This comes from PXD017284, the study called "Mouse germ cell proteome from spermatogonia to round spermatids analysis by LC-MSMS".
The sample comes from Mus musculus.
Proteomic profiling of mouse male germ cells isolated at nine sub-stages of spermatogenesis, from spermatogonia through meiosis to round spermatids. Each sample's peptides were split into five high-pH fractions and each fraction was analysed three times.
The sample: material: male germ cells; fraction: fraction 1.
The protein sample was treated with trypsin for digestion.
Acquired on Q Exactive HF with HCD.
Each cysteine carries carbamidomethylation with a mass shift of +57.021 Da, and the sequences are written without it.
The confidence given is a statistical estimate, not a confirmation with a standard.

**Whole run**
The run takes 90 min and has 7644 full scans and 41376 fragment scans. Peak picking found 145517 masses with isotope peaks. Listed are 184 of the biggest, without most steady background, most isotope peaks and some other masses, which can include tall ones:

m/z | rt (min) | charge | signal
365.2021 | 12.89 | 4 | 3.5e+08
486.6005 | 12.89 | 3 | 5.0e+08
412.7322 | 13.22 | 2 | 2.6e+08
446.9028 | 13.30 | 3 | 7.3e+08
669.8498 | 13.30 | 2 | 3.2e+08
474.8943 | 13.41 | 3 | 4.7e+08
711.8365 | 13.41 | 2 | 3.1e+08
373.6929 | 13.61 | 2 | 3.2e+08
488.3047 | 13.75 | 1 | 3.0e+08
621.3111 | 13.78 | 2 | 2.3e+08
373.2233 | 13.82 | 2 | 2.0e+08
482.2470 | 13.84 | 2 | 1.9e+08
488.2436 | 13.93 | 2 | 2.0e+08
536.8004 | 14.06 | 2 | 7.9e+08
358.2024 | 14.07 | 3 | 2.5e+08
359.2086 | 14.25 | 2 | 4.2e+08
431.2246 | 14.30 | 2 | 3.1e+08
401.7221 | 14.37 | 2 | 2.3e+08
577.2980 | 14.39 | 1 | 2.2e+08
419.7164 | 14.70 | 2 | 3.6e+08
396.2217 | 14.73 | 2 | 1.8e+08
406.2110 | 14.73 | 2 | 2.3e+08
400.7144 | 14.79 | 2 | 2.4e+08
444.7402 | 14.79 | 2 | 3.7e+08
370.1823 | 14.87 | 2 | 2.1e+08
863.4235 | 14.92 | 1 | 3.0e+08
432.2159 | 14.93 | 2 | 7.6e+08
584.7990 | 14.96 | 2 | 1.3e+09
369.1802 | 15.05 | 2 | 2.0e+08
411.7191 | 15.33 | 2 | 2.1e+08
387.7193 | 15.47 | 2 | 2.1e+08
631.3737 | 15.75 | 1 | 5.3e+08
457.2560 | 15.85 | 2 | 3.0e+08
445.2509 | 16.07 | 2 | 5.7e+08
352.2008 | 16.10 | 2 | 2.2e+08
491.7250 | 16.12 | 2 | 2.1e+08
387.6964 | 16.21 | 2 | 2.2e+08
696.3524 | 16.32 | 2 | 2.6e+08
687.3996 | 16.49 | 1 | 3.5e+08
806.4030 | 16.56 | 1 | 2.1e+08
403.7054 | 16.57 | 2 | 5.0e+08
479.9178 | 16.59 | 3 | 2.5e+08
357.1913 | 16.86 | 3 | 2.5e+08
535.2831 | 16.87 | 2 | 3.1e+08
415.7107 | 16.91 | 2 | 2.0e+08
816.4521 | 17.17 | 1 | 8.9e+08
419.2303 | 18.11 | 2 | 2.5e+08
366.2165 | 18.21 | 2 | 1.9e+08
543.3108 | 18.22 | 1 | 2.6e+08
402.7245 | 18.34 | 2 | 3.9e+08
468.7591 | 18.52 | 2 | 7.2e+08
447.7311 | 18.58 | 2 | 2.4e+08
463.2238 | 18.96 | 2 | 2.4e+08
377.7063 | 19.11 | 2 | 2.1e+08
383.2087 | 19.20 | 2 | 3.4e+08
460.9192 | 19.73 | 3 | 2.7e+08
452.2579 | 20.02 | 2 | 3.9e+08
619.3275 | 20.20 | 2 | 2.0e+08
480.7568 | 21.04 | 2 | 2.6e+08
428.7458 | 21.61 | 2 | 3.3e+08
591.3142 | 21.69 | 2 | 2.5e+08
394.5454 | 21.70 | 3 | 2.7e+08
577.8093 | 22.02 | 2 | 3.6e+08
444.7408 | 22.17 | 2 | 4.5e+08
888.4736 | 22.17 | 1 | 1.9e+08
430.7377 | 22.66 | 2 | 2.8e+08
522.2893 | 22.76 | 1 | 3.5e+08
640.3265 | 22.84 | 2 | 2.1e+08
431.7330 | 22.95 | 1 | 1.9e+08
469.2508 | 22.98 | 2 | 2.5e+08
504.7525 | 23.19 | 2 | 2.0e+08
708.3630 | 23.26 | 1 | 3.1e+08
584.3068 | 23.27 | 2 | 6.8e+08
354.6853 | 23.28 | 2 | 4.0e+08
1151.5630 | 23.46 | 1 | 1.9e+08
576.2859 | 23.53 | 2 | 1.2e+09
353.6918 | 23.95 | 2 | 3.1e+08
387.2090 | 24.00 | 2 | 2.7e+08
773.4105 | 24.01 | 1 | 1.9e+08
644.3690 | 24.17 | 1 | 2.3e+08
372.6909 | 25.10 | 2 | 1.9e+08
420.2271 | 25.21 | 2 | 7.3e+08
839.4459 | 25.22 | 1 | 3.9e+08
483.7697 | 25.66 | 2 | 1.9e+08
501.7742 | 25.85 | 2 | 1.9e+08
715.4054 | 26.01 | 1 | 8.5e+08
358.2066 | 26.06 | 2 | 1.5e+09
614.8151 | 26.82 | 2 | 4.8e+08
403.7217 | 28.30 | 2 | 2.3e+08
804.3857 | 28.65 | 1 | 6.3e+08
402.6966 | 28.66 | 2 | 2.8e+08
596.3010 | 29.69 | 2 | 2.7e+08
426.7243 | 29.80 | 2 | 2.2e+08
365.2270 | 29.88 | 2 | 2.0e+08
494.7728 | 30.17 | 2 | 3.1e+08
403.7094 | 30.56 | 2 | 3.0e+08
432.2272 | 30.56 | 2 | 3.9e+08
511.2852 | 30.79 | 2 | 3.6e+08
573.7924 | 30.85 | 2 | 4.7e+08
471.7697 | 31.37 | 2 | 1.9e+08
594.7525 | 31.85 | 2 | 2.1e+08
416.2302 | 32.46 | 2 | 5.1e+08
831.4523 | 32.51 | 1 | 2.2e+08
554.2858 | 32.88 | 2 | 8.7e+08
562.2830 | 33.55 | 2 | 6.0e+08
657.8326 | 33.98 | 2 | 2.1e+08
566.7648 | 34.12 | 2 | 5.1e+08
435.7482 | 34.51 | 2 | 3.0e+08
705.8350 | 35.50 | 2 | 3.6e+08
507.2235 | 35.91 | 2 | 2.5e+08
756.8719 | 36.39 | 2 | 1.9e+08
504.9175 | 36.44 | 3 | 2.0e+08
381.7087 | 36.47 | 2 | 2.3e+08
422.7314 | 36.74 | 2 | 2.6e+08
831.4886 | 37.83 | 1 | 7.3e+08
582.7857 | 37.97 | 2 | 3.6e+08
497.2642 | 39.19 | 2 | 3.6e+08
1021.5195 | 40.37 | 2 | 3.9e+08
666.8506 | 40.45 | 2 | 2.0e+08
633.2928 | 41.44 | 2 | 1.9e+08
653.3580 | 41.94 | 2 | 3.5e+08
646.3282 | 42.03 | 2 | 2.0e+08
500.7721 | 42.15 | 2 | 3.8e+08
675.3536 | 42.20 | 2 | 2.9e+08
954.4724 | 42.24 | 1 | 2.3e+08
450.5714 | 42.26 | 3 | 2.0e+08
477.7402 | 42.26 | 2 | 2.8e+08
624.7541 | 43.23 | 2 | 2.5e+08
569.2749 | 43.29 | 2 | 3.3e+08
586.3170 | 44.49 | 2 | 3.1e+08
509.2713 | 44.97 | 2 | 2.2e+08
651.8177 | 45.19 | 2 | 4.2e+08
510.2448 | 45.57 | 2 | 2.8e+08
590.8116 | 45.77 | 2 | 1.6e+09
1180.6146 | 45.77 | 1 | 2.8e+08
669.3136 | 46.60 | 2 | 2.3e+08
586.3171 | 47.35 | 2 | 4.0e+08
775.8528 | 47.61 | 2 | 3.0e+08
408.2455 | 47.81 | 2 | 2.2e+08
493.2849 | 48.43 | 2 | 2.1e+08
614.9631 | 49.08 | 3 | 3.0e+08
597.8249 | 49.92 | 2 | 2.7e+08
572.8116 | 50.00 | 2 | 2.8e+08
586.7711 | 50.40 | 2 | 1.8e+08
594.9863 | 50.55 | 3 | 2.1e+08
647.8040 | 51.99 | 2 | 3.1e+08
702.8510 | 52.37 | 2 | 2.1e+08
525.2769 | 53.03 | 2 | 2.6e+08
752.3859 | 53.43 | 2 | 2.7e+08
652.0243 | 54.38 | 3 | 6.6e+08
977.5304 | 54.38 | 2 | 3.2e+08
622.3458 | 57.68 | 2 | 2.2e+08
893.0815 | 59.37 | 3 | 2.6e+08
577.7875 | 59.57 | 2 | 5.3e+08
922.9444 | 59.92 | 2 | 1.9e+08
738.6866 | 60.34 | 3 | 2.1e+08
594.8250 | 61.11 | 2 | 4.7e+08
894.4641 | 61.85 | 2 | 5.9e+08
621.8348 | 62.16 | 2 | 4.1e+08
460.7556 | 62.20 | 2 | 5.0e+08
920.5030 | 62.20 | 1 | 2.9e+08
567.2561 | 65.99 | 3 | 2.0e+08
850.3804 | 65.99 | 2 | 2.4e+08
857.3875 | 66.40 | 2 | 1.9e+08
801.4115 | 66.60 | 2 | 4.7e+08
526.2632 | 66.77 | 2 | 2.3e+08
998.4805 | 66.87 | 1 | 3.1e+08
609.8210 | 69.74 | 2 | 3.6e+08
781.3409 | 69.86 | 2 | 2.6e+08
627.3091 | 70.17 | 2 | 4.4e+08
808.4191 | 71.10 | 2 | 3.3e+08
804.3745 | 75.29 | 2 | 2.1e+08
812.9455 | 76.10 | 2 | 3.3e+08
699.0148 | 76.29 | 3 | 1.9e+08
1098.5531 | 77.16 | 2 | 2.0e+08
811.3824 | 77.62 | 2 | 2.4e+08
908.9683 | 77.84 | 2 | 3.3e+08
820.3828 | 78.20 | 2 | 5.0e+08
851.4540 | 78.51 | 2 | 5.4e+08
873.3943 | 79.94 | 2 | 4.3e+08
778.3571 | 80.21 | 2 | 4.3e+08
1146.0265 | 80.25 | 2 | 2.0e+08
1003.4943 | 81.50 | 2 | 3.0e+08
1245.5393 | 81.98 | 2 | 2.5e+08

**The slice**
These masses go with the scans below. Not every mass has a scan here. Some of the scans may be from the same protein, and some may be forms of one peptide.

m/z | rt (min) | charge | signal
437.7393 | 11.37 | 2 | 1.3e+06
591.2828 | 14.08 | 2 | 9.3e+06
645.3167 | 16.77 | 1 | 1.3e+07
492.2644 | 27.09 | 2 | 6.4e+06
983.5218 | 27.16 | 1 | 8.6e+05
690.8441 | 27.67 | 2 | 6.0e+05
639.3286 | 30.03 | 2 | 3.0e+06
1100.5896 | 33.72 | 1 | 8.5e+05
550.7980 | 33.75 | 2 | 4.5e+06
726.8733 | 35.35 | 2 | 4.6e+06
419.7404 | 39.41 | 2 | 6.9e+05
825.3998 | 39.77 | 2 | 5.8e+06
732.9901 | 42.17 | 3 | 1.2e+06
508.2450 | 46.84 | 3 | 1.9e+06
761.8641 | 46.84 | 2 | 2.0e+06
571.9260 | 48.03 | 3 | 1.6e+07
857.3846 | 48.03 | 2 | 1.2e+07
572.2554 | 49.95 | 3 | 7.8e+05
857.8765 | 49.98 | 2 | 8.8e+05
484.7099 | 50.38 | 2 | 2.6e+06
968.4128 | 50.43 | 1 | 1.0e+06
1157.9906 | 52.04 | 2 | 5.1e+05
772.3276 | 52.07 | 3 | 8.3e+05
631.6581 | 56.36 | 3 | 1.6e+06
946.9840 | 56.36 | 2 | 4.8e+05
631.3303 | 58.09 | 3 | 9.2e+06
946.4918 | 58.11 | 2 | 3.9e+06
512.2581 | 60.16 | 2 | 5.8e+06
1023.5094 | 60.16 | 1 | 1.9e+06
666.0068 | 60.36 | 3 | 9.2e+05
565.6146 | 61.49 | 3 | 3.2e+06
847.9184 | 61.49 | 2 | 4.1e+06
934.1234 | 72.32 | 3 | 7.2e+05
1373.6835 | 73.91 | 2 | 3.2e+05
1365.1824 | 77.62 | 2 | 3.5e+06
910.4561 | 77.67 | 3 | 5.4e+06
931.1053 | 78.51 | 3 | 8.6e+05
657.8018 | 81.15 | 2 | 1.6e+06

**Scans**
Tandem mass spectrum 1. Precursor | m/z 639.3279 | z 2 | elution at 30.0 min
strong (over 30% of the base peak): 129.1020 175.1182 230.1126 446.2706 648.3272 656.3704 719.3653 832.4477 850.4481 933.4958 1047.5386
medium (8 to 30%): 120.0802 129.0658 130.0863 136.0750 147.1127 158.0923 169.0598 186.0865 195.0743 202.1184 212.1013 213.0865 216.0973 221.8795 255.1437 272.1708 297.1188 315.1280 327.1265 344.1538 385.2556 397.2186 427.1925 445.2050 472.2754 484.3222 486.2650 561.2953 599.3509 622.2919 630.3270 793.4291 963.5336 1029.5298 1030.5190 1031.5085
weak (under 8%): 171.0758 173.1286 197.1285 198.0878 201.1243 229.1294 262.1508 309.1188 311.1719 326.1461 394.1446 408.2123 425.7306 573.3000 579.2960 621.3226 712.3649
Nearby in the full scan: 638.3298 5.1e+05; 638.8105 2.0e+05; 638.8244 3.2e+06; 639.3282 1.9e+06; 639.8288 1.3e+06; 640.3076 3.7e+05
Interpretation: EGQLGHGDVLPR
Posterior probability: 99%
Not ruled out: none
Labelled peaks: y(1) at 175.12, y(2) at 272.17, y(3) at 385.26, y(4) at 484.32, y(5) at 599.35, y(6) at 656.37, y(7) at 793.43, y(7)^2 at 397.22, y(8) at 850.45, y(8)^2 at 425.73, y(9) at 963.53, b(3) at 315.13, b(6) at 622.29, y(1)-NH3 at 158.09, y(2)-NH3 at 255.14, y(8)-H2O at 832.45, b(2)-H2O at 169.06, b(3)-H2O at 297.12, prec-H2O^2 at 630.33
Probably mixed in: TQNTLASDSLAR, 2+, precursor 638.83. Ions: b(2) at 230.11, b(3) at 344.15, b(4) at 445.21, y(4) at 446.27, y(5) at 561.30, y(6) at 648.33, y(7) at 719.37, y(9) at 933.50, y(10) at 1047.54

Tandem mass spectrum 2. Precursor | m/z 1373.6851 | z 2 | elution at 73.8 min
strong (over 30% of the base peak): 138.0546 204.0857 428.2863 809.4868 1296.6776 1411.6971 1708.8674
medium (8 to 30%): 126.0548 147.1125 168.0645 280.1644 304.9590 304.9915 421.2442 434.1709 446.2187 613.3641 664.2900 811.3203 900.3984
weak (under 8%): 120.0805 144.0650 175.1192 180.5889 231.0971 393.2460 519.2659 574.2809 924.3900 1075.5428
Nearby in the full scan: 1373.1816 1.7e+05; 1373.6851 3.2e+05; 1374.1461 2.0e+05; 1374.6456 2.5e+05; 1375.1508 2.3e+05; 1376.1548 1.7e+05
Interpretation: TEFTQGM(ox)ILPTVN(deam)GESVDPVGQPALK selected as M+1
Posterior probability: 90%
Not ruled out: none
Labelled peaks: y(1) at 147.11, y(4) at 428.29, y(6) at 613.36, y(8) at 809.49, y(13) at 1296.68, y(14) at 1411.70, y(17) at 1708.87, b(2) at 231.10, b(6) at 664.29, b(7) at 811.32, int(TQGM(ox)) at 434.17, Imm-F at 120.08

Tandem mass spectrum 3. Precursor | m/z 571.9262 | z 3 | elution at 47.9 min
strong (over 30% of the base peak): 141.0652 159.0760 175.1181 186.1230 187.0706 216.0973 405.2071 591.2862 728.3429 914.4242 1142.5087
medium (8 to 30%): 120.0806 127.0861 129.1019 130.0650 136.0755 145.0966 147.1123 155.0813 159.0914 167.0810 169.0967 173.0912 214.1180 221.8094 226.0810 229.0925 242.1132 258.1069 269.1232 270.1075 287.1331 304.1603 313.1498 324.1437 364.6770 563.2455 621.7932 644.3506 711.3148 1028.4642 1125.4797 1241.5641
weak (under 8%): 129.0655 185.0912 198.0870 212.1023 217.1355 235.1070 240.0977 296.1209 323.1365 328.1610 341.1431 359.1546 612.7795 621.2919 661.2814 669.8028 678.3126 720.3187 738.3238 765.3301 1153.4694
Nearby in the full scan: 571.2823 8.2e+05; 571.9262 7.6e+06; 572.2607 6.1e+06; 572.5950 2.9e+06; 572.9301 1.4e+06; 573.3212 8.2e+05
Interpretation: ADATNVNNWHWTER
Posterior probability: 99%
Not ruled out: none
Labelled peaks: y(1) at 175.12, y(2) at 304.16, y(3) at 405.21, y(4) at 591.29, y(5) at 728.34, y(5)^2 at 364.68, y(6) at 914.42, y(7) at 1028.46, y(8) at 1142.51, y(9)^2 at 621.29, y(10)^2 at 678.31, b(2) at 187.07, b(3) at 258.11, b(4) at 359.15, y(2)-NH3 at 287.13, y(5)-NH3 at 711.31, y(8)-NH3 at 1125.48, y(8)-NH3^2 at 563.25, y(9)-NH3^2 at 612.78, y(10)-NH3^2 at 669.80, y(11)-NH3^2 at 720.32, b(3)-H2O at 240.10, b(4)-H2O at 341.14, a(2) at 159.08, int(AT-CO) at 145.10, int(AT-H2O) at 155.08, int(AT) at 173.09, int(NV-CO) at 186.12, int(TN-H2O) at 198.09, int(NV) at 214.12, int(TN) at 216.10, int(NN) at 229.09, int(WH) at 324.14, int(NVN) at 328.16, Imm-W at 159.09

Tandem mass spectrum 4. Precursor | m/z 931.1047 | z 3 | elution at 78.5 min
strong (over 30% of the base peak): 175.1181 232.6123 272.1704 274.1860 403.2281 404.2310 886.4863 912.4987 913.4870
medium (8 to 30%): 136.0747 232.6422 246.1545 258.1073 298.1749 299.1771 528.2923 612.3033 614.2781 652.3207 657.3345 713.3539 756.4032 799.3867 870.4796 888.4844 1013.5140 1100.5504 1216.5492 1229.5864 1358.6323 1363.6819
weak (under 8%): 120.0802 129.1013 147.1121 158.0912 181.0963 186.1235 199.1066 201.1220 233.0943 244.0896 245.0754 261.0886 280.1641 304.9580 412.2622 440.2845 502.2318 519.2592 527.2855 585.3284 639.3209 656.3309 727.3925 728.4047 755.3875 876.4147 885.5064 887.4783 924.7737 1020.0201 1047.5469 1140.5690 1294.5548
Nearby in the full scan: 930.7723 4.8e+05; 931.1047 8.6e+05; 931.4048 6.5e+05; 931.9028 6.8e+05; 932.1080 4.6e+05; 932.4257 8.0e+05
Interpretation: SGNQQVLTDVQNLVDESSYTPQDPR selected as M+1
Posterior probability: 40%
Not ruled out: other (60%)
Labelled peaks: y(1) at 175.12, y(2) at 272.17, y(5) at 612.30, y(6) at 713.35, y(7) at 876.41, y(11) at 1294.55, b(6) at 614.28, y(1)-NH3 at 158.09, prec-H2O^3 at 924.77, Imm-Y at 136.07

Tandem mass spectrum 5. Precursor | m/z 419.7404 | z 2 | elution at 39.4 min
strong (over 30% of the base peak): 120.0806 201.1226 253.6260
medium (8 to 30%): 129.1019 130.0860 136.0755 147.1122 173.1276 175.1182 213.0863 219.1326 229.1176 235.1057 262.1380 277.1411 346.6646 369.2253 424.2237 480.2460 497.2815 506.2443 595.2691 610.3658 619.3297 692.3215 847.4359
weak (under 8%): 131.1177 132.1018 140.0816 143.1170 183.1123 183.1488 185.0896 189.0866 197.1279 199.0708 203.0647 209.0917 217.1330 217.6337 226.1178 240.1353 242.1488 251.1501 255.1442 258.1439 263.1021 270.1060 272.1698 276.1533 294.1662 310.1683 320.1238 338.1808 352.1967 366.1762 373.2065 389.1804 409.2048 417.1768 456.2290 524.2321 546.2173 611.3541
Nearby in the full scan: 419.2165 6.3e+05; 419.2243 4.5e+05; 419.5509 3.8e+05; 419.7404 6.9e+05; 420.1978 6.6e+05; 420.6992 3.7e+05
Interpretation: DLLQPPR
Posterior probability: 99%
Not ruled out: none
Labelled peaks: y(1) at 175.12, y(2) at 272.17, y(3) at 369.23, y(4) at 497.28, y(5) at 610.37, b(2) at 229.12, y(2)-NH3 at 255.14, y(3)-NH3 at 352.20, a(2) at 201.12

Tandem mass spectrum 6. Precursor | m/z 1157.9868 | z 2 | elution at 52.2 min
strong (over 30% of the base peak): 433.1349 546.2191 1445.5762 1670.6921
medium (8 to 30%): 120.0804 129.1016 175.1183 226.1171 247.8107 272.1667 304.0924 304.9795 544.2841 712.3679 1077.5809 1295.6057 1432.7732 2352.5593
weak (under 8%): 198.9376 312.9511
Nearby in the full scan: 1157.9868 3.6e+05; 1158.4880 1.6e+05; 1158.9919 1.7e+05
Interpretation: DGMELVPQPDDGTSICQCHR
Posterior probability: 90%
Not ruled out: none
Labelled peaks: y(1) at 175.12, y(12) at 1445.58, y(14) at 1670.69, b(3) at 304.09, b(4) at 433.13, b(5) at 546.22, int(PQ) at 226.12

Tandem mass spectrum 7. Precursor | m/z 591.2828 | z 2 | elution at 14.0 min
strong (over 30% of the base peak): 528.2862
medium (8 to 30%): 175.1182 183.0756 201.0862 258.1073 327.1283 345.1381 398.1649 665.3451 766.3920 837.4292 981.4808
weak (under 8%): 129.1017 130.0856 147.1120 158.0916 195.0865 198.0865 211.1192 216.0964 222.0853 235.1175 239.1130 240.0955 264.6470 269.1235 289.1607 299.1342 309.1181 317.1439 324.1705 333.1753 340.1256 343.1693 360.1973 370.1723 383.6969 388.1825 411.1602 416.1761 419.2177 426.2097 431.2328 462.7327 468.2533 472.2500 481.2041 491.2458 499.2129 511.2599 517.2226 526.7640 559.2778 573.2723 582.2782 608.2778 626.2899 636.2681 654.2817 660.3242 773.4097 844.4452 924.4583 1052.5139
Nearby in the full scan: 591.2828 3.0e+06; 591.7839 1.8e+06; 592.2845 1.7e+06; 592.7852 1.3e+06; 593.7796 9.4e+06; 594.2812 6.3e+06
Interpretation: (ac)-SAGSATHPAAGGR
Posterior probability: 99%
Not ruled out: none
Labelled peaks: y(1) at 175.12, y(3) at 289.16, y(4) at 360.20, y(5) at 431.23, y(6) at 528.29, y(6)^2 at 264.65, y(7) at 665.35, y(7)^2 at 333.18, y(8) at 766.39, y(8)^2 at 383.70, y(9) at 837.43, y(9)^2 at 419.22, y(10) at 924.46, y(10)^2 at 462.73, y(11) at 981.48, y(11)^2 at 491.25, y(12) at 1052.51, y(12)^2 at 526.76, b(2) at 201.09, b(3) at 258.11, b(4) at 345.14, b(5) at 416.18, b(6) at 517.22, b(7) at 654.28, y(1)-NH3 at 158.09, y(4)-NH3 at 343.17, y(6)-NH3 at 511.26, b(2)-H2O at 183.08, b(3)-H2O at 240.10, b(4)-H2O at 327.13, b(5)-H2O at 398.16, b(6)-H2O at 499.21, b(7)-H2O at 636.27, a(4) at 317.14, a(5) at 388.18, a(7) at 626.29, prec-H2O^2 at 582.28, int(AGS-H2O) at 198.09, int(TH-CO) at 211.12, int(AGS) at 216.10, int(HP) at 235.12, int(TH) at 239.11

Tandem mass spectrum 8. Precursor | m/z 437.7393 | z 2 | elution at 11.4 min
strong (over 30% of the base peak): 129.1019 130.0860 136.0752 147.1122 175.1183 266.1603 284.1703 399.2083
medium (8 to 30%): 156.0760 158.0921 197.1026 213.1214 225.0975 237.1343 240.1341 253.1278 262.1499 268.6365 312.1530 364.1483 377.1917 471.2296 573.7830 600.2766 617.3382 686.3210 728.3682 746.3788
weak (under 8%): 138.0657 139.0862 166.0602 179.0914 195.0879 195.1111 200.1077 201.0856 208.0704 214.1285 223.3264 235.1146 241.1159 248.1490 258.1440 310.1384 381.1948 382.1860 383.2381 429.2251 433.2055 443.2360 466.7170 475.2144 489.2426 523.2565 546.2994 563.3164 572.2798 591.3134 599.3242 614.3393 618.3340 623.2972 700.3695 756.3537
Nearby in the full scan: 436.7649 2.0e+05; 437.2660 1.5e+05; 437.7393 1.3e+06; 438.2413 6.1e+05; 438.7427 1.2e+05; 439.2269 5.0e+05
Interpretation: KEAYVHK
Posterior probability: 99%
Not ruled out: none
Labelled peaks: y(1) at 147.11, y(2) at 284.17, y(3) at 383.24, y(4) at 546.30, y(5) at 617.34, y(6) at 746.38, b(2) at 258.14, b(5) at 591.31, b(6) at 728.37, y(1)-H2O at 129.10, y(1)-NH3 at 130.09, y(2)-H2O at 266.16, b(2)-H2O at 240.13, b(2)-NH3 at 241.12, b(3)-NH3 at 312.15, b(4)-NH3 at 475.21, a(5) at 563.32, a(6) at 700.37, prec-NH3^2 at 429.23, int(EAY) at 364.15, int(AYVH) at 471.23, Imm-Y at 136.08
Probably mixed in: YGRPPDSHHSR, 3+, precursor 436.87. Ions: y(1) at 175.12, y(2) at 262.15, b(3) at 377.19, y(3) at 399.21, y(5) at 623.30, b(6) at 686.32

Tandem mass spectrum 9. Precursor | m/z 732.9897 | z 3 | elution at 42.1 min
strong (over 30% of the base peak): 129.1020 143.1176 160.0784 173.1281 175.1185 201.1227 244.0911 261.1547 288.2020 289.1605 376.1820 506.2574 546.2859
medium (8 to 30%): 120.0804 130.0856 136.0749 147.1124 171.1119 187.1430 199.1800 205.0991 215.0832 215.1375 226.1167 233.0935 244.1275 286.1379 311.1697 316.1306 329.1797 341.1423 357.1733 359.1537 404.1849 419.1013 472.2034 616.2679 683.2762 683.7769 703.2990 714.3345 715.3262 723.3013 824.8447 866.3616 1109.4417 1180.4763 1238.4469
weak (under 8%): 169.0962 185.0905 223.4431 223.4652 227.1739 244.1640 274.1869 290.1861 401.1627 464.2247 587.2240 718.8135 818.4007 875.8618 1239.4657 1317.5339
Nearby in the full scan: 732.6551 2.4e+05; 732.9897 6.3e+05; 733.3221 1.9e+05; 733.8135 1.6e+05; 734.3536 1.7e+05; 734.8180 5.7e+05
Interpretation: MTTLTPAYHAENYSPDDNR selected as M+1
Posterior probability: 99%
Not ruled out: none
Labelled peaks: y(1) at 175.12, y(2) at 289.16, y(3) at 404.18, y(5) at 616.27, y(6) at 703.30, y(7) at 866.36, y(9) at 1109.44, y(10) at 1180.48, y(11) at 1317.53, y(14)^2 at 824.84, b(2) at 233.09, b(2)-H2O at 215.08, b(3)-H2O at 316.13, a(2) at 205.10, Imm-Y at 136.07

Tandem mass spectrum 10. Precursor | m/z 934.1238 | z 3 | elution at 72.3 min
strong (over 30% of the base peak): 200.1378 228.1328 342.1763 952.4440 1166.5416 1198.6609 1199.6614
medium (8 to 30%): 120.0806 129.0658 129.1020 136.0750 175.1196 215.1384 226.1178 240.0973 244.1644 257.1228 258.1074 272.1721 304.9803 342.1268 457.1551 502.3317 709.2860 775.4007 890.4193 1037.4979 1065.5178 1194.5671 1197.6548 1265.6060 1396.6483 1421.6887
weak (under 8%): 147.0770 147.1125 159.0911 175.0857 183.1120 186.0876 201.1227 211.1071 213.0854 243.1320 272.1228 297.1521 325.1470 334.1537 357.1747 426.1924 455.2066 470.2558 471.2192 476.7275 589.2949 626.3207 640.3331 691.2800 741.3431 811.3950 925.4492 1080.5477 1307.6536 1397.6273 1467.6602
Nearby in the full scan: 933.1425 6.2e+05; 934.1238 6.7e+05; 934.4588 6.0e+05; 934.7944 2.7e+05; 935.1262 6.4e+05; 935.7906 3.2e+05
Interpretation: NLNLNAAVDPDEINIEIPNDSHSAPK
Posterior probability: 90%
Not ruled out: none
Labelled peaks: y(1) at 147.11, y(2) at 244.16, y(6) at 626.32, y(7) at 741.34, y(9) at 952.44, y(9)^2 at 476.73, y(10) at 1065.52, y(11) at 1194.57, y(12) at 1307.65, y(13) at 1421.69, b(2) at 228.13, b(3) at 342.18, b(6) at 640.33, y(1)-H2O at 129.10, b(2)-NH3 at 211.11, b(3)-NH3 at 325.15, a(2) at 200.14, int(NAA) at 257.12, int(PDE) at 342.13, int(EIN) at 357.17, int(DPDE) at 457.16, int(EINI) at 470.26

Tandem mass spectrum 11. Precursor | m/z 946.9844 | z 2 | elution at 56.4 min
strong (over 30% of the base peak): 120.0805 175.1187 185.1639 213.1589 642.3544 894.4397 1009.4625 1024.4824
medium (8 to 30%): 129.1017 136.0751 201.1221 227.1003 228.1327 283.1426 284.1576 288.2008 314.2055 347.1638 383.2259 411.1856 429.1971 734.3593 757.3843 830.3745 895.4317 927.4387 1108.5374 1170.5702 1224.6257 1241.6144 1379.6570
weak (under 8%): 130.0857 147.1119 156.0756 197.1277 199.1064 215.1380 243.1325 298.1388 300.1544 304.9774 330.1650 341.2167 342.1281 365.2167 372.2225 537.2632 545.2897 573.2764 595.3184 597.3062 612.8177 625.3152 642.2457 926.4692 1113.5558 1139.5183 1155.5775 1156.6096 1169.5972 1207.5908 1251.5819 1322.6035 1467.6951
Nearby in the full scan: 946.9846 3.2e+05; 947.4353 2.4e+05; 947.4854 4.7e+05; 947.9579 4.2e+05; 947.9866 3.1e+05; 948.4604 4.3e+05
Interpretation: LVTSIGDVVN(deam)HDPVVGDR
Posterior probability: 99%
Not ruled out: none
Labelled peaks: y(1) at 175.12, y(3) at 347.16, y(6) at 642.35, y(7) at 757.38, y(8) at 894.44, y(9) at 1009.46, y(10) at 1108.54, y(11) at 1207.59, y(13) at 1379.66, b(2) at 213.16, b(3) at 314.21, b(4)-H2O at 383.23, a(2) at 185.16, int(PV) at 197.13, int(VT) at 201.12, int(DVVN(deam)) at 429.20

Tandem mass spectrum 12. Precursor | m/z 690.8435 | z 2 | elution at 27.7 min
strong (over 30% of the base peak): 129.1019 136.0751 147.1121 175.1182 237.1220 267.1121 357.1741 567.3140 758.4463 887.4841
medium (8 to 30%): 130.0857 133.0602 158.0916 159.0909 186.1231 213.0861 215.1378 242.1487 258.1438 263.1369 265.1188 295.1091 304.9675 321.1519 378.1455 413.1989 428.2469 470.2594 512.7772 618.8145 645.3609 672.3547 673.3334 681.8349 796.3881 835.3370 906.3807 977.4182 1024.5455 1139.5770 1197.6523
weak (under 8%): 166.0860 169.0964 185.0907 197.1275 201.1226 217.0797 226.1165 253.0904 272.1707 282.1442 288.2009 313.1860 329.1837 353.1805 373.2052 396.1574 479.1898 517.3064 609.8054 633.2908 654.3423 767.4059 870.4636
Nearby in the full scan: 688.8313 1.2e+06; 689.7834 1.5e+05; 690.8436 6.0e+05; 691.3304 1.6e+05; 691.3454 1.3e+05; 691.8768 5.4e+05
Interpretation: GSPDHELQQTIR
Posterior probability: 99%
Not ruled out: none
Labelled peaks: y(1) at 175.12, y(2) at 288.20, y(4) at 517.31, y(5) at 645.36, y(6) at 758.45, y(7) at 887.48, y(8) at 1024.55, y(8)^2 at 512.78, y(9) at 1139.58, y(10)^2 at 618.81, y(1)-NH3 at 158.09, y(7)-NH3 at 870.46, y(10)-H2O^2 at 609.81, prec-H2O^2 at 681.83
Probably mixed in: IQAAASPPANATAASDTNAGDR, 3+, precursor 690.66. Ions: b(2) at 242.15, b(3) at 313.19, y(6) at 633.29, y(9) at 906.38, y(10) at 977.42

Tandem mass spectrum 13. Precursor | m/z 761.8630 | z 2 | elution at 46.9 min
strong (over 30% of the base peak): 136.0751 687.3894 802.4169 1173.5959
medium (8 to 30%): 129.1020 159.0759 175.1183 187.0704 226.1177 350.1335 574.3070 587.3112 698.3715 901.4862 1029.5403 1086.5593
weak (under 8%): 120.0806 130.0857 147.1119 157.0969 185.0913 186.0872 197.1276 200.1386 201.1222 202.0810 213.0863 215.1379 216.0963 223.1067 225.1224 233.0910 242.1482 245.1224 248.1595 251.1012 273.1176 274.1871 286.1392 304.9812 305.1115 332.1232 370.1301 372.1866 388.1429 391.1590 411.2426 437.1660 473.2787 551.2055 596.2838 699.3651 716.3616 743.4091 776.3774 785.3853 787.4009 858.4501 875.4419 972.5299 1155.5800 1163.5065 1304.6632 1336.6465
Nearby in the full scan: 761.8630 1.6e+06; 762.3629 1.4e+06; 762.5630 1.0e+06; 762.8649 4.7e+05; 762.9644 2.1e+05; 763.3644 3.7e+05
Interpretation: DAYSGGSVDLFHVR
Posterior probability: 99%
Not ruled out: none
Labelled peaks: y(1) at 175.12, y(2) at 274.19, y(3) at 411.24, y(8) at 972.53, y(9) at 1029.54, y(10) at 1086.56, y(11) at 1173.60, y(11)^2 at 587.31, y(12) at 1336.65, b(2) at 187.07, b(3) at 350.13, b(4) at 437.17, b(6) at 551.21, y(11)-H2O at 1155.58, b(3)-H2O at 332.12, a(2) at 159.08, int(SGG) at 202.08, int(YS-CO) at 223.11, int(YS-H2O) at 233.09, int(YS) at 251.10, Imm-F at 120.08, Imm-Y at 136.08

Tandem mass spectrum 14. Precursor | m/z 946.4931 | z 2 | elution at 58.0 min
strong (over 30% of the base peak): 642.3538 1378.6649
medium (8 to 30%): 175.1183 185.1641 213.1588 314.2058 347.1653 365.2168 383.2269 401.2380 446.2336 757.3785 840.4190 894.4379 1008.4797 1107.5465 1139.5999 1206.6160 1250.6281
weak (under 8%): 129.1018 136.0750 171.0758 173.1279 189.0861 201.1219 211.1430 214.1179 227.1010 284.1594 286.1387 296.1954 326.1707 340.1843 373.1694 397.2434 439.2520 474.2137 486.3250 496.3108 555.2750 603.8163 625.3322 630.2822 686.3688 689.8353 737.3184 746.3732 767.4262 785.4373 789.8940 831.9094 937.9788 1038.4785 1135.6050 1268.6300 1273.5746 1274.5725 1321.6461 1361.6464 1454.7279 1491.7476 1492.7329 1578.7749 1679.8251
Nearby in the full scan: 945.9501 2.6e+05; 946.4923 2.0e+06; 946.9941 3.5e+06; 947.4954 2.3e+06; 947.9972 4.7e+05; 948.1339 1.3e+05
Compared with scan 11, this peptide measures about 0.98 Da lighter. The peaks in common include scan 11's b(2), b(3), y(1), y(3), y(6), y(7) and y(8). Moved by the same mass: that scan's y(9) to 1008.48, y(10) to 1107.55, y(11) to 1206.62, y(13) to 1378.66.
Interpretation: LVTSIGDVVNHDPVVGDR
Posterior probability: 99%
Not ruled out: none
Labelled peaks: y(1) at 175.12, y(3) at 347.17, y(4) at 446.23, y(6) at 642.35, y(7) at 757.38, y(8) at 894.44, y(9) at 1008.48, y(10) at 1107.55, y(11) at 1206.62, y(11)^2 at 603.82, y(12) at 1321.65, y(13) at 1378.66, y(13)^2 at 689.84, y(14) at 1491.75, y(14)^2 at 746.37, y(15) at 1578.77, y(15)^2 at 789.89, y(16) at 1679.83, y(16)^2 at 840.42, b(2) at 213.16, b(3) at 314.21, b(4) at 401.24, b(7) at 686.37, b(8) at 785.44, b(11) at 1135.61, b(12) at 1250.63, y(6)-NH3 at 625.33, y(13)-NH3 at 1361.65, y(16)-NH3^2 at 831.91, b(3)-H2O at 296.20, b(4)-H2O at 383.23, b(5)-H2O at 496.31, b(8)-H2O at 767.43, a(2) at 185.16, prec-NH3^2 at 937.98, int(TS-H2O) at 171.08, int(VT-CO) at 173.13, int(TS) at 189.09, int(VT) at 201.12, int(VN) at 214.12, int(IGD) at 286.14, int(SIGD) at 373.17

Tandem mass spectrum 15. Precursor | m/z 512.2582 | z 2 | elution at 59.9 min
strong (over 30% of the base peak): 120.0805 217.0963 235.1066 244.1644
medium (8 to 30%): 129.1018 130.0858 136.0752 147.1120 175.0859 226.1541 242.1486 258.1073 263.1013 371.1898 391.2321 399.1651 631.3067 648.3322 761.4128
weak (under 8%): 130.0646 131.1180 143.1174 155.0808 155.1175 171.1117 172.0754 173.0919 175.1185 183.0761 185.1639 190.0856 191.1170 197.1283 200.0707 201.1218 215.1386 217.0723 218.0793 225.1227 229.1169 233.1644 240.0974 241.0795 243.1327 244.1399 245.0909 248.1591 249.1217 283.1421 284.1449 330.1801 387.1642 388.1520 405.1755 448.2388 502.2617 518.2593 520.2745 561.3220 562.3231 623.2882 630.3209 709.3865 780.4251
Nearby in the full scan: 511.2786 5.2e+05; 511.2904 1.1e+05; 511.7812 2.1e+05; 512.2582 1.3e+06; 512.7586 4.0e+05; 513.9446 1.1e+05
Interpretation: DFIQEFPK
Posterior probability: 99%
Not ruled out: none
Labelled peaks: y(1) at 147.11, y(2) at 244.16, y(3) at 391.23, y(4) at 520.27, y(5) at 648.33, y(6) at 761.41, b(2) at 263.10, y(1)-H2O at 129.10, y(1)-NH3 at 130.09, y(2)-H2O at 226.15, y(4)-H2O at 502.26, y(5)-H2O at 630.32, y(5)-NH3 at 631.31, b(2)-H2O at 245.09, a(2) at 235.11, int(QE-H2O) at 240.10, int(IQ) at 242.15, int(QE) at 258.11, int(IQE) at 371.19, int(QEF-H2O) at 387.16, int(QEF) at 405.18, int(FIQE) at 518.26, Imm-F at 120.08

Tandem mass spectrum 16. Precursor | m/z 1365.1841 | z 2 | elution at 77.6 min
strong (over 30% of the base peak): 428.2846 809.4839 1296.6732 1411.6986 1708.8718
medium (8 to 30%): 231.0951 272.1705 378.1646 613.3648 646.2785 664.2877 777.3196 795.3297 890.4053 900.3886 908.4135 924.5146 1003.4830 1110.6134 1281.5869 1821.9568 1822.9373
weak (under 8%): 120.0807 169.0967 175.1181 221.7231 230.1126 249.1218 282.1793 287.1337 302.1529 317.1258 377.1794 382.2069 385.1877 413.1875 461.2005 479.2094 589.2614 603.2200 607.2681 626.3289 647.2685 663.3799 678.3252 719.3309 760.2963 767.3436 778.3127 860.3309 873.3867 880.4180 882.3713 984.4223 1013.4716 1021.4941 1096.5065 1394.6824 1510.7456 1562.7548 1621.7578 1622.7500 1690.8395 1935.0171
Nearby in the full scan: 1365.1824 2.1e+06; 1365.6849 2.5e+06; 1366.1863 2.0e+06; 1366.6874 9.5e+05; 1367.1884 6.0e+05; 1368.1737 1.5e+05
Interpretation: TEFTQGMILPTVN(deam)GESVDPVGQPALK
Posterior probability: 99%
Not ruled out: none
Labelled peaks: y(4) at 428.28, y(6) at 613.36, y(8) at 809.48, y(9) at 924.51, y(11) at 1110.61, y(13) at 1296.67, y(14) at 1411.70, y(15) at 1510.75, y(17) at 1708.87, y(18) at 1821.96, y(19) at 1935.02, b(2) at 231.10, b(3) at 378.16, b(4) at 479.21, b(5) at 607.27, b(6) at 664.29, b(7) at 795.33, b(8) at 908.41, b(9) at 1021.49, y(14)-NH3 at 1394.68, y(17)-H2O at 1690.84, b(4)-H2O at 461.20, b(5)-H2O at 589.26, b(6)-H2O at 646.28, b(6)-NH3 at 647.27, b(7)-H2O at 777.32, b(7)-NH3 at 778.31, b(8)-H2O at 890.41, b(9)-H2O at 1003.48, a(8) at 880.42, int(PA) at 169.10, int(TQ) at 230.11, int(FT) at 249.12, int(PAL) at 282.18, int(TQG) at 287.13, int(GMI) at 302.15, int(QGM) at 317.13, int(FTQ) at 377.18, int(PVGQ) at 382.21, Imm-F at 120.08

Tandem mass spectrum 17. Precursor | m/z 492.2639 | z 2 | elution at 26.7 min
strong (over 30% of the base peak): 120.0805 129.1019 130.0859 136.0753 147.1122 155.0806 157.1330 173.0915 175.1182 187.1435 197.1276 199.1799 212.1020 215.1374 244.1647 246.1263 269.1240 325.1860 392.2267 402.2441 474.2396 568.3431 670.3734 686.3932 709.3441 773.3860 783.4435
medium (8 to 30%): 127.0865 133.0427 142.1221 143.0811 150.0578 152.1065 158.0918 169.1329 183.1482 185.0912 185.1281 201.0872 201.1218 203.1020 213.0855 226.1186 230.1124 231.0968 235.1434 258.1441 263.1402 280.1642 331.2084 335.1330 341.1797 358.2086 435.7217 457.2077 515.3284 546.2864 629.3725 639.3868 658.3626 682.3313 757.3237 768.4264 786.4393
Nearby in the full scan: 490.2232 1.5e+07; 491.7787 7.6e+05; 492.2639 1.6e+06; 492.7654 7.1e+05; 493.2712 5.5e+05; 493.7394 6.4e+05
Interpretation: AEPGNLAGVR
Posterior probability: 99%
Not ruled out: none
Labelled peaks: y(1) at 175.12, y(3) at 331.21, y(4) at 402.24, y(5) at 515.33, y(6) at 629.37, y(7) at 686.39, y(8) at 783.44, y(8)^2 at 392.23, b(2) at 201.09, y(1)-NH3 at 158.09, a(2) at 173.09, int(PGN) at 269.12

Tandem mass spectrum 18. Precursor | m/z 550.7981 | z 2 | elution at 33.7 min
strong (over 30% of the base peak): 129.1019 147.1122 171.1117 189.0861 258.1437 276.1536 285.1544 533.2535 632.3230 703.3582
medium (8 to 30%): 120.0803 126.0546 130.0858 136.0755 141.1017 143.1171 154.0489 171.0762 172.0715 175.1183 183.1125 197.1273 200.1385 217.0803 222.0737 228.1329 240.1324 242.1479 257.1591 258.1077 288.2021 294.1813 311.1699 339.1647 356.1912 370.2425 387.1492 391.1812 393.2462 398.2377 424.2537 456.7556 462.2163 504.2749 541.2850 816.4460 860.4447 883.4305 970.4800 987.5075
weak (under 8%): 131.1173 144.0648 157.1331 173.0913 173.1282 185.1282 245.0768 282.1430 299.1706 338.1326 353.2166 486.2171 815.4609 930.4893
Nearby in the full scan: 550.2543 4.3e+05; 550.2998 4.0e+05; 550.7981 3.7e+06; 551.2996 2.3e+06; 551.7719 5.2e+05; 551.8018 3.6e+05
Interpretation: LGNLAVAADEK
Posterior probability: 99%
Not ruled out: none
Labelled peaks: y(1) at 147.11, y(2) at 276.15, y(3) at 391.18, y(4) at 462.22, y(5) at 533.25, y(6) at 632.32, y(7) at 703.36, y(8) at 816.45, y(9) at 930.49, y(10) at 987.51, b(2) at 171.11, b(3) at 285.15, b(4) at 398.24, y(1)-H2O at 129.10, y(1)-NH3 at 130.09, y(2)-H2O at 258.14, y(10)-NH3 at 970.48, a(2) at 143.12, a(3) at 257.16, a(4) at 370.24, int(LA-CO) at 157.13, int(GN) at 172.07, int(LA) at 185.13, int(NL-CO) at 200.14, int(DE-CO) at 217.08, int(NL) at 228.13, int(AVA) at 242.15, int(DE) at 245.08, int(AAD) at 258.11, int(NLA) at 299.17, int(GNLA) at 356.19, int(AADE) at 387.15

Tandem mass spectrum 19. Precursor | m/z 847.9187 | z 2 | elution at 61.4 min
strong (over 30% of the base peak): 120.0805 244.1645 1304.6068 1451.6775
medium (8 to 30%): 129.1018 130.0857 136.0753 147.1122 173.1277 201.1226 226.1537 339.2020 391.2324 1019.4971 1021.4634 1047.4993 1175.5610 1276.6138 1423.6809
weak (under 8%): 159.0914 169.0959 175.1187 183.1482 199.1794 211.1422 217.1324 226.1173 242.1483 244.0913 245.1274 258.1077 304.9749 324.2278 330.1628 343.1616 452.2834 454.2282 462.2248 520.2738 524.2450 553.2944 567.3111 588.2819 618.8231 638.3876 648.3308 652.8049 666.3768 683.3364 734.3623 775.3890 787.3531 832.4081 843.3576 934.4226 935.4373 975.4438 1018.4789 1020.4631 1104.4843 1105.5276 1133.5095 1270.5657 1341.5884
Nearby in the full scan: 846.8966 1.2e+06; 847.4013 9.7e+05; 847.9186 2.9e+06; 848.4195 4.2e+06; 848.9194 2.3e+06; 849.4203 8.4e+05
Against scan 15, the neutral mass is about 671.32 Da heavier. Shared peaks include that scan's y(1), y(2), y(3), y(4) and y(5). Shifted by that mass: scan 15's b(2) to 934.42 (b(8) here).
Interpretation: SLEEGRDFIQEFPK
Posterior probability: 99%
Not ruled out: none
Labelled peaks: y(1) at 147.11, y(2) at 244.16, y(3) at 391.23, y(4) at 520.27, y(5) at 648.33, y(10)^2 at 618.82, y(11)^2 at 683.34, b(2) at 201.12, b(3) at 330.16, b(7) at 787.35, b(8) at 934.42, b(9) at 1047.50, b(10) at 1175.56, b(10)^2 at 588.28, b(11) at 1304.61, b(11)^2 at 652.80, b(12) at 1451.68, y(1)-H2O at 129.10, y(1)-NH3 at 130.09, y(2)-H2O at 226.15, a(2) at 173.13, a(11) at 1276.61, a(12) at 1423.68, int(FP-CO) at 217.13, int(IQ) at 242.15, int(FP) at 245.13, int(QE) at 258.11, Imm-F at 120.08

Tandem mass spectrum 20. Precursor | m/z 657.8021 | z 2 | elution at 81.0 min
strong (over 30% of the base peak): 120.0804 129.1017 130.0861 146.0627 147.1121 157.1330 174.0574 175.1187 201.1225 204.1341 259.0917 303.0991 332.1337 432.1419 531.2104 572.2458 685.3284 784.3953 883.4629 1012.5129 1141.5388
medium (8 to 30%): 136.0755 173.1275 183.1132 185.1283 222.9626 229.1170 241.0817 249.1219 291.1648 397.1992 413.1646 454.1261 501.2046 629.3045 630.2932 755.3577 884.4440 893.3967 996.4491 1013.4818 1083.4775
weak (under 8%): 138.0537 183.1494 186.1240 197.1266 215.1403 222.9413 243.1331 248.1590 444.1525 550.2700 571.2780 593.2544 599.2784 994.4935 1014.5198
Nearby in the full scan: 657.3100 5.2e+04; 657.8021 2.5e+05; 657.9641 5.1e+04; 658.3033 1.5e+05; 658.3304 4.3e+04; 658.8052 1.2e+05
Interpretation: (ac)-MEEKLTCSFK
Posterior probability: 90%
Not ruled out: none
Labelled peaks: y(1) at 147.11, y(7) at 883.46, y(8) at 1012.51, y(9) at 1141.54, y(9)^2 at 571.28, b(1) at 174.06, b(2) at 303.10, b(3) at 432.14, y(1)-H2O at 129.10, y(1)-NH3 at 130.09, y(8)-H2O at 994.49, a(1) at 146.06, int(EE-H2O) at 241.08, int(EE) at 259.09, Imm-F at 120.08

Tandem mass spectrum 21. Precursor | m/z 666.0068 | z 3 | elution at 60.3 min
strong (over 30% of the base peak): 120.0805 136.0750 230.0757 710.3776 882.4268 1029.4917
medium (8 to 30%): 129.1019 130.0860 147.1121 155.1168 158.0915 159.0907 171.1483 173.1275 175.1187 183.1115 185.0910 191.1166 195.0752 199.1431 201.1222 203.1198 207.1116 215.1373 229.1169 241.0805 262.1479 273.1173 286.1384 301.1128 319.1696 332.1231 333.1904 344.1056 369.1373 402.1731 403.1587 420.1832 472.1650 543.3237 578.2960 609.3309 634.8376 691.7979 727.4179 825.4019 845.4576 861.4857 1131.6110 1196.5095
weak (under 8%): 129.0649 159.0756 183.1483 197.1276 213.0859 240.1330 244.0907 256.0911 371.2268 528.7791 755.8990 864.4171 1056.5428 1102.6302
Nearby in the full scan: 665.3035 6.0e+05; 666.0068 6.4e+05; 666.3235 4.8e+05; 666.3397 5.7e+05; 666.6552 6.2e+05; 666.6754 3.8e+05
Interpretation: EEQVLEHFKEPSPIWK
Posterior probability: 90%
Not ruled out: none
Labelled peaks: y(1) at 147.11, y(2) at 333.19, y(4) at 543.32, y(6) at 727.42, y(9) at 1131.61, y(10)^2 at 634.84, y(12)^2 at 755.90, y(1)-H2O at 129.10, y(1)-NH3 at 130.09, y(6)-NH3 at 710.38, b(2)-H2O at 241.08, b(3)-H2O at 369.14, Imm-F at 120.08, Imm-W at 159.09

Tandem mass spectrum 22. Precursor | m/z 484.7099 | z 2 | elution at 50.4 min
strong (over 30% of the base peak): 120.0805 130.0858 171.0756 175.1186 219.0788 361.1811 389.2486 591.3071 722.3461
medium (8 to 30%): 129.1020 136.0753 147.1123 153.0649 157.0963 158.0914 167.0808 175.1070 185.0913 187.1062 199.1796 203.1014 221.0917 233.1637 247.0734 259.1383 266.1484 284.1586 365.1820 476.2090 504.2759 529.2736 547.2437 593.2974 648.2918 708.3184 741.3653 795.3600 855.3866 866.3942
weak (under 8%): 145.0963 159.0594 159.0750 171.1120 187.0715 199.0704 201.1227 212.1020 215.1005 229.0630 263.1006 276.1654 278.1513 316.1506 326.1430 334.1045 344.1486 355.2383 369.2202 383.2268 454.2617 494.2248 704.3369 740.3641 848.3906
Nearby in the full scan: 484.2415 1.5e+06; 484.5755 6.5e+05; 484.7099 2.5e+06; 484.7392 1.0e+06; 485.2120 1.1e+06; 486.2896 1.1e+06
Interpretation: DMMSDLTR
Posterior probability: 99%
Not ruled out: none
Labelled peaks: y(1) at 175.12, y(2) at 276.17, y(3) at 389.25, y(4) at 504.28, y(5) at 591.31, y(6) at 722.35, b(2) at 247.07, y(1)-NH3 at 158.09, y(2)-NH3 at 259.14, y(6)-H2O at 704.34, b(2)-H2O at 229.06, a(2) at 219.08, int(SDL) at 316.15, int(MSD) at 334.10
Probably mixed in: TTPSVVAFTADGER, 3+, precursor 484.24. Ions: b(2) at 203.10, y(3) at 361.18, y(4) at 476.21, y(5) at 547.24, y(6) at 648.29, y(7) at 795.36, y(8) at 866.39

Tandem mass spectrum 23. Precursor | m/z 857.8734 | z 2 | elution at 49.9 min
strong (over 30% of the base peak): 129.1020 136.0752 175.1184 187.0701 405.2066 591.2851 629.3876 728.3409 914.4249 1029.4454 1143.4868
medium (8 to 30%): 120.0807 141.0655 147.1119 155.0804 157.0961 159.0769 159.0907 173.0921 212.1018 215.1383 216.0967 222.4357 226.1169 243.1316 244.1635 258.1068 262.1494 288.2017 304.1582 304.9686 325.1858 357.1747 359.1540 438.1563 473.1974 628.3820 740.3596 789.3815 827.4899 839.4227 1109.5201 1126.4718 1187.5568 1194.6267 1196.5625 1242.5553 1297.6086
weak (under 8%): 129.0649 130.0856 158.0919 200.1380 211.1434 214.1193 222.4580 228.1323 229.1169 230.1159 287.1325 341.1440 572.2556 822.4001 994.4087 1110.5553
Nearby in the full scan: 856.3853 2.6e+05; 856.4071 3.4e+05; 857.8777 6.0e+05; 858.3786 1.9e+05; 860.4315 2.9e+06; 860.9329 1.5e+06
Relative to scan 3, the neutral mass is about 0.98 Da heavier. Shared peaks include that scan's b(3), b(4), y(1), y(2), y(3), y(4), y(5) and y(6). Moved by the same mass: that scan's y(7) to 1029.45, y(8) to 1143.49.
Interpretation: ADATNVNN(deam)WHWTER
Posterior probability: 99%
Not ruled out: none
Labelled peaks: y(1) at 175.12, y(2) at 304.16, y(3) at 405.21, y(4) at 591.29, y(5) at 728.34, y(6) at 914.42, y(7) at 1029.45, y(8) at 1143.49, y(8)^2 at 572.26, y(9) at 1242.56, b(2) at 187.07, b(3) at 258.11, b(4) at 359.15, b(5) at 473.20, y(1)-NH3 at 158.09, y(2)-NH3 at 287.13, y(8)-NH3 at 1126.47, b(4)-H2O at 341.14, a(2) at 159.08, a(3) at 230.12, int(AT-H2O) at 155.08, int(AT) at 173.09, int(NV) at 214.12, int(TN) at 216.10, Imm-W at 159.09

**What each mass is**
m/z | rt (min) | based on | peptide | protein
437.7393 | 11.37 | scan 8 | KEAYVHK | Magoh (or a close relative)
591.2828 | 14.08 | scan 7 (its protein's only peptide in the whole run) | (ac)-SAGSATHPAAGGR | Khdc4 (rests on one peptide)
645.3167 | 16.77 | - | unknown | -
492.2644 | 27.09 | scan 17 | AEPGNLAGVR | Nubp2
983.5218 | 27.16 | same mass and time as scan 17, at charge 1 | AEPGNLAGVR | Nubp2
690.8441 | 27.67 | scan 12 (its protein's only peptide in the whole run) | GSPDHELQQTIR | Magi1 (rests on one peptide)
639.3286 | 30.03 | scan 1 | EGQLGHGDVLPR | Als2
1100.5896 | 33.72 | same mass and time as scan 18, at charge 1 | LGNLAVAADEK | Als2
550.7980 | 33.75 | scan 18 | LGNLAVAADEK | Als2
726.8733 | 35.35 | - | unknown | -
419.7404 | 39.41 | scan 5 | DLLQPPR | Poglut3
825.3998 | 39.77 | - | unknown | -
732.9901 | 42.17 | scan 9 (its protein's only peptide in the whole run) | MTTLTPAYHAENYSPDDNR selected as M+1 | Nadsyn1 (rests on one peptide)
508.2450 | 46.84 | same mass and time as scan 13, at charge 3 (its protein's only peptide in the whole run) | DAYSGGSVDLFHVR | Psmb11 (rests on one peptide)
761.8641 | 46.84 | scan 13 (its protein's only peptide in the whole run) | DAYSGGSVDLFHVR | Psmb11 (rests on one peptide)
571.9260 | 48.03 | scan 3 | ADATNVNNWHWTER | Ahsa1
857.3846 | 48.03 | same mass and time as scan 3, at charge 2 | ADATNVNNWHWTER | Ahsa1
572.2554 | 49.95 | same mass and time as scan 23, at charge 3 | ADATNVNN(deam)WHWTER | Ahsa1
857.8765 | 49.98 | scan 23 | ADATNVNN(deam)WHWTER | Ahsa1
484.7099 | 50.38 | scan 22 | DMMSDLTR | Elmo1
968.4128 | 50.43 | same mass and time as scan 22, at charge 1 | DMMSDLTR | Elmo1
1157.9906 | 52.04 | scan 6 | DGMELVPQPDDGTSICQCHR | Poglut3
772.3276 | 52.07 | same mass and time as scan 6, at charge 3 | DGMELVPQPDDGTSICQCHR | Poglut3
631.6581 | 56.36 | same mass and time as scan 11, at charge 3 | LVTSIGDVVN(deam)HDPVVGDR | Pygb
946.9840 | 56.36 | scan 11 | LVTSIGDVVN(deam)HDPVVGDR | Pygb
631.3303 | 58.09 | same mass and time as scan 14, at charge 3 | LVTSIGDVVNHDPVVGDR | Pygb
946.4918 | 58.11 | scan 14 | LVTSIGDVVNHDPVVGDR | Pygb
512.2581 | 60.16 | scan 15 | DFIQEFPK | Nubp2
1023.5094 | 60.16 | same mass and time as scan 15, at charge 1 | DFIQEFPK | Nubp2
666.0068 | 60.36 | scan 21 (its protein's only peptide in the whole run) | EEQVLEHFKEPSPIWK | Nadsyn1 (rests on one peptide)
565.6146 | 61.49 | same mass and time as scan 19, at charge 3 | SLEEGRDFIQEFPK | Nubp2
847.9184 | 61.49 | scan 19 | SLEEGRDFIQEFPK | Nubp2
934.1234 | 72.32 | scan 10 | NLNLNAAVDPDEINIEIPNDSHSAPK | Usp16
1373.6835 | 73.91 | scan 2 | TEFTQGM(ox)ILPTVN(deam)GESVDPVGQPALK selected as M+1 | Ahsa1
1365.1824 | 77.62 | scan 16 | TEFTQGMILPTVN(deam)GESVDPVGQPALK | Ahsa1
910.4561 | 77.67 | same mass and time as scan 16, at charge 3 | TEFTQGMILPTVN(deam)GESVDPVGQPALK | Ahsa1
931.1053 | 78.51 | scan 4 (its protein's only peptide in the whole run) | SGNQQVLTDVQNLVDESSYTPQDPR selected as M+1 (only a guess) | Nadsyn1, if the peptide is right (rests on one peptide)
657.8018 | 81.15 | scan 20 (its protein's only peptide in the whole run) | (ac)-MEEKLTCSFK | Pfkm (rests on one peptide)

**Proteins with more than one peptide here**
- Scans 1 and 18: 2 peptides of Alsin (Als2, Q920R0). These scans cover residues 530-541 and 1276-1286 of its 1651 residues.
- Scans 2, 3, 16 and 23: 2 peptides of Activator of 90 kDa heat shock protein ATPase homolog 1 (Ahsa1, Q8BK64). These scans cover residues 17-30 and 157-182 of its 338 residues.
- Scans 5 and 6: 2 peptides of Protein O-glucosyltransferase 3 (Poglut3, G5E897). These scans cover residues 446-452 and 476-495 of its 503 residues.
- Scans 9 and 21: 2 peptides of Glutamine-dependent NAD(+) synthetase (Nadsyn1, Q711T7). These scans cover residues 650-668 and 703-718 of its 725 residues. Scan 4 may belong here too.
- Scans 15, 17 and 19: 3 peptides of Cytosolic Fe-S cluster assembly factor NUBP2 (Nubp2, Q9R061). These scans cover residues 9-18 and 239-252 of its 275 residues.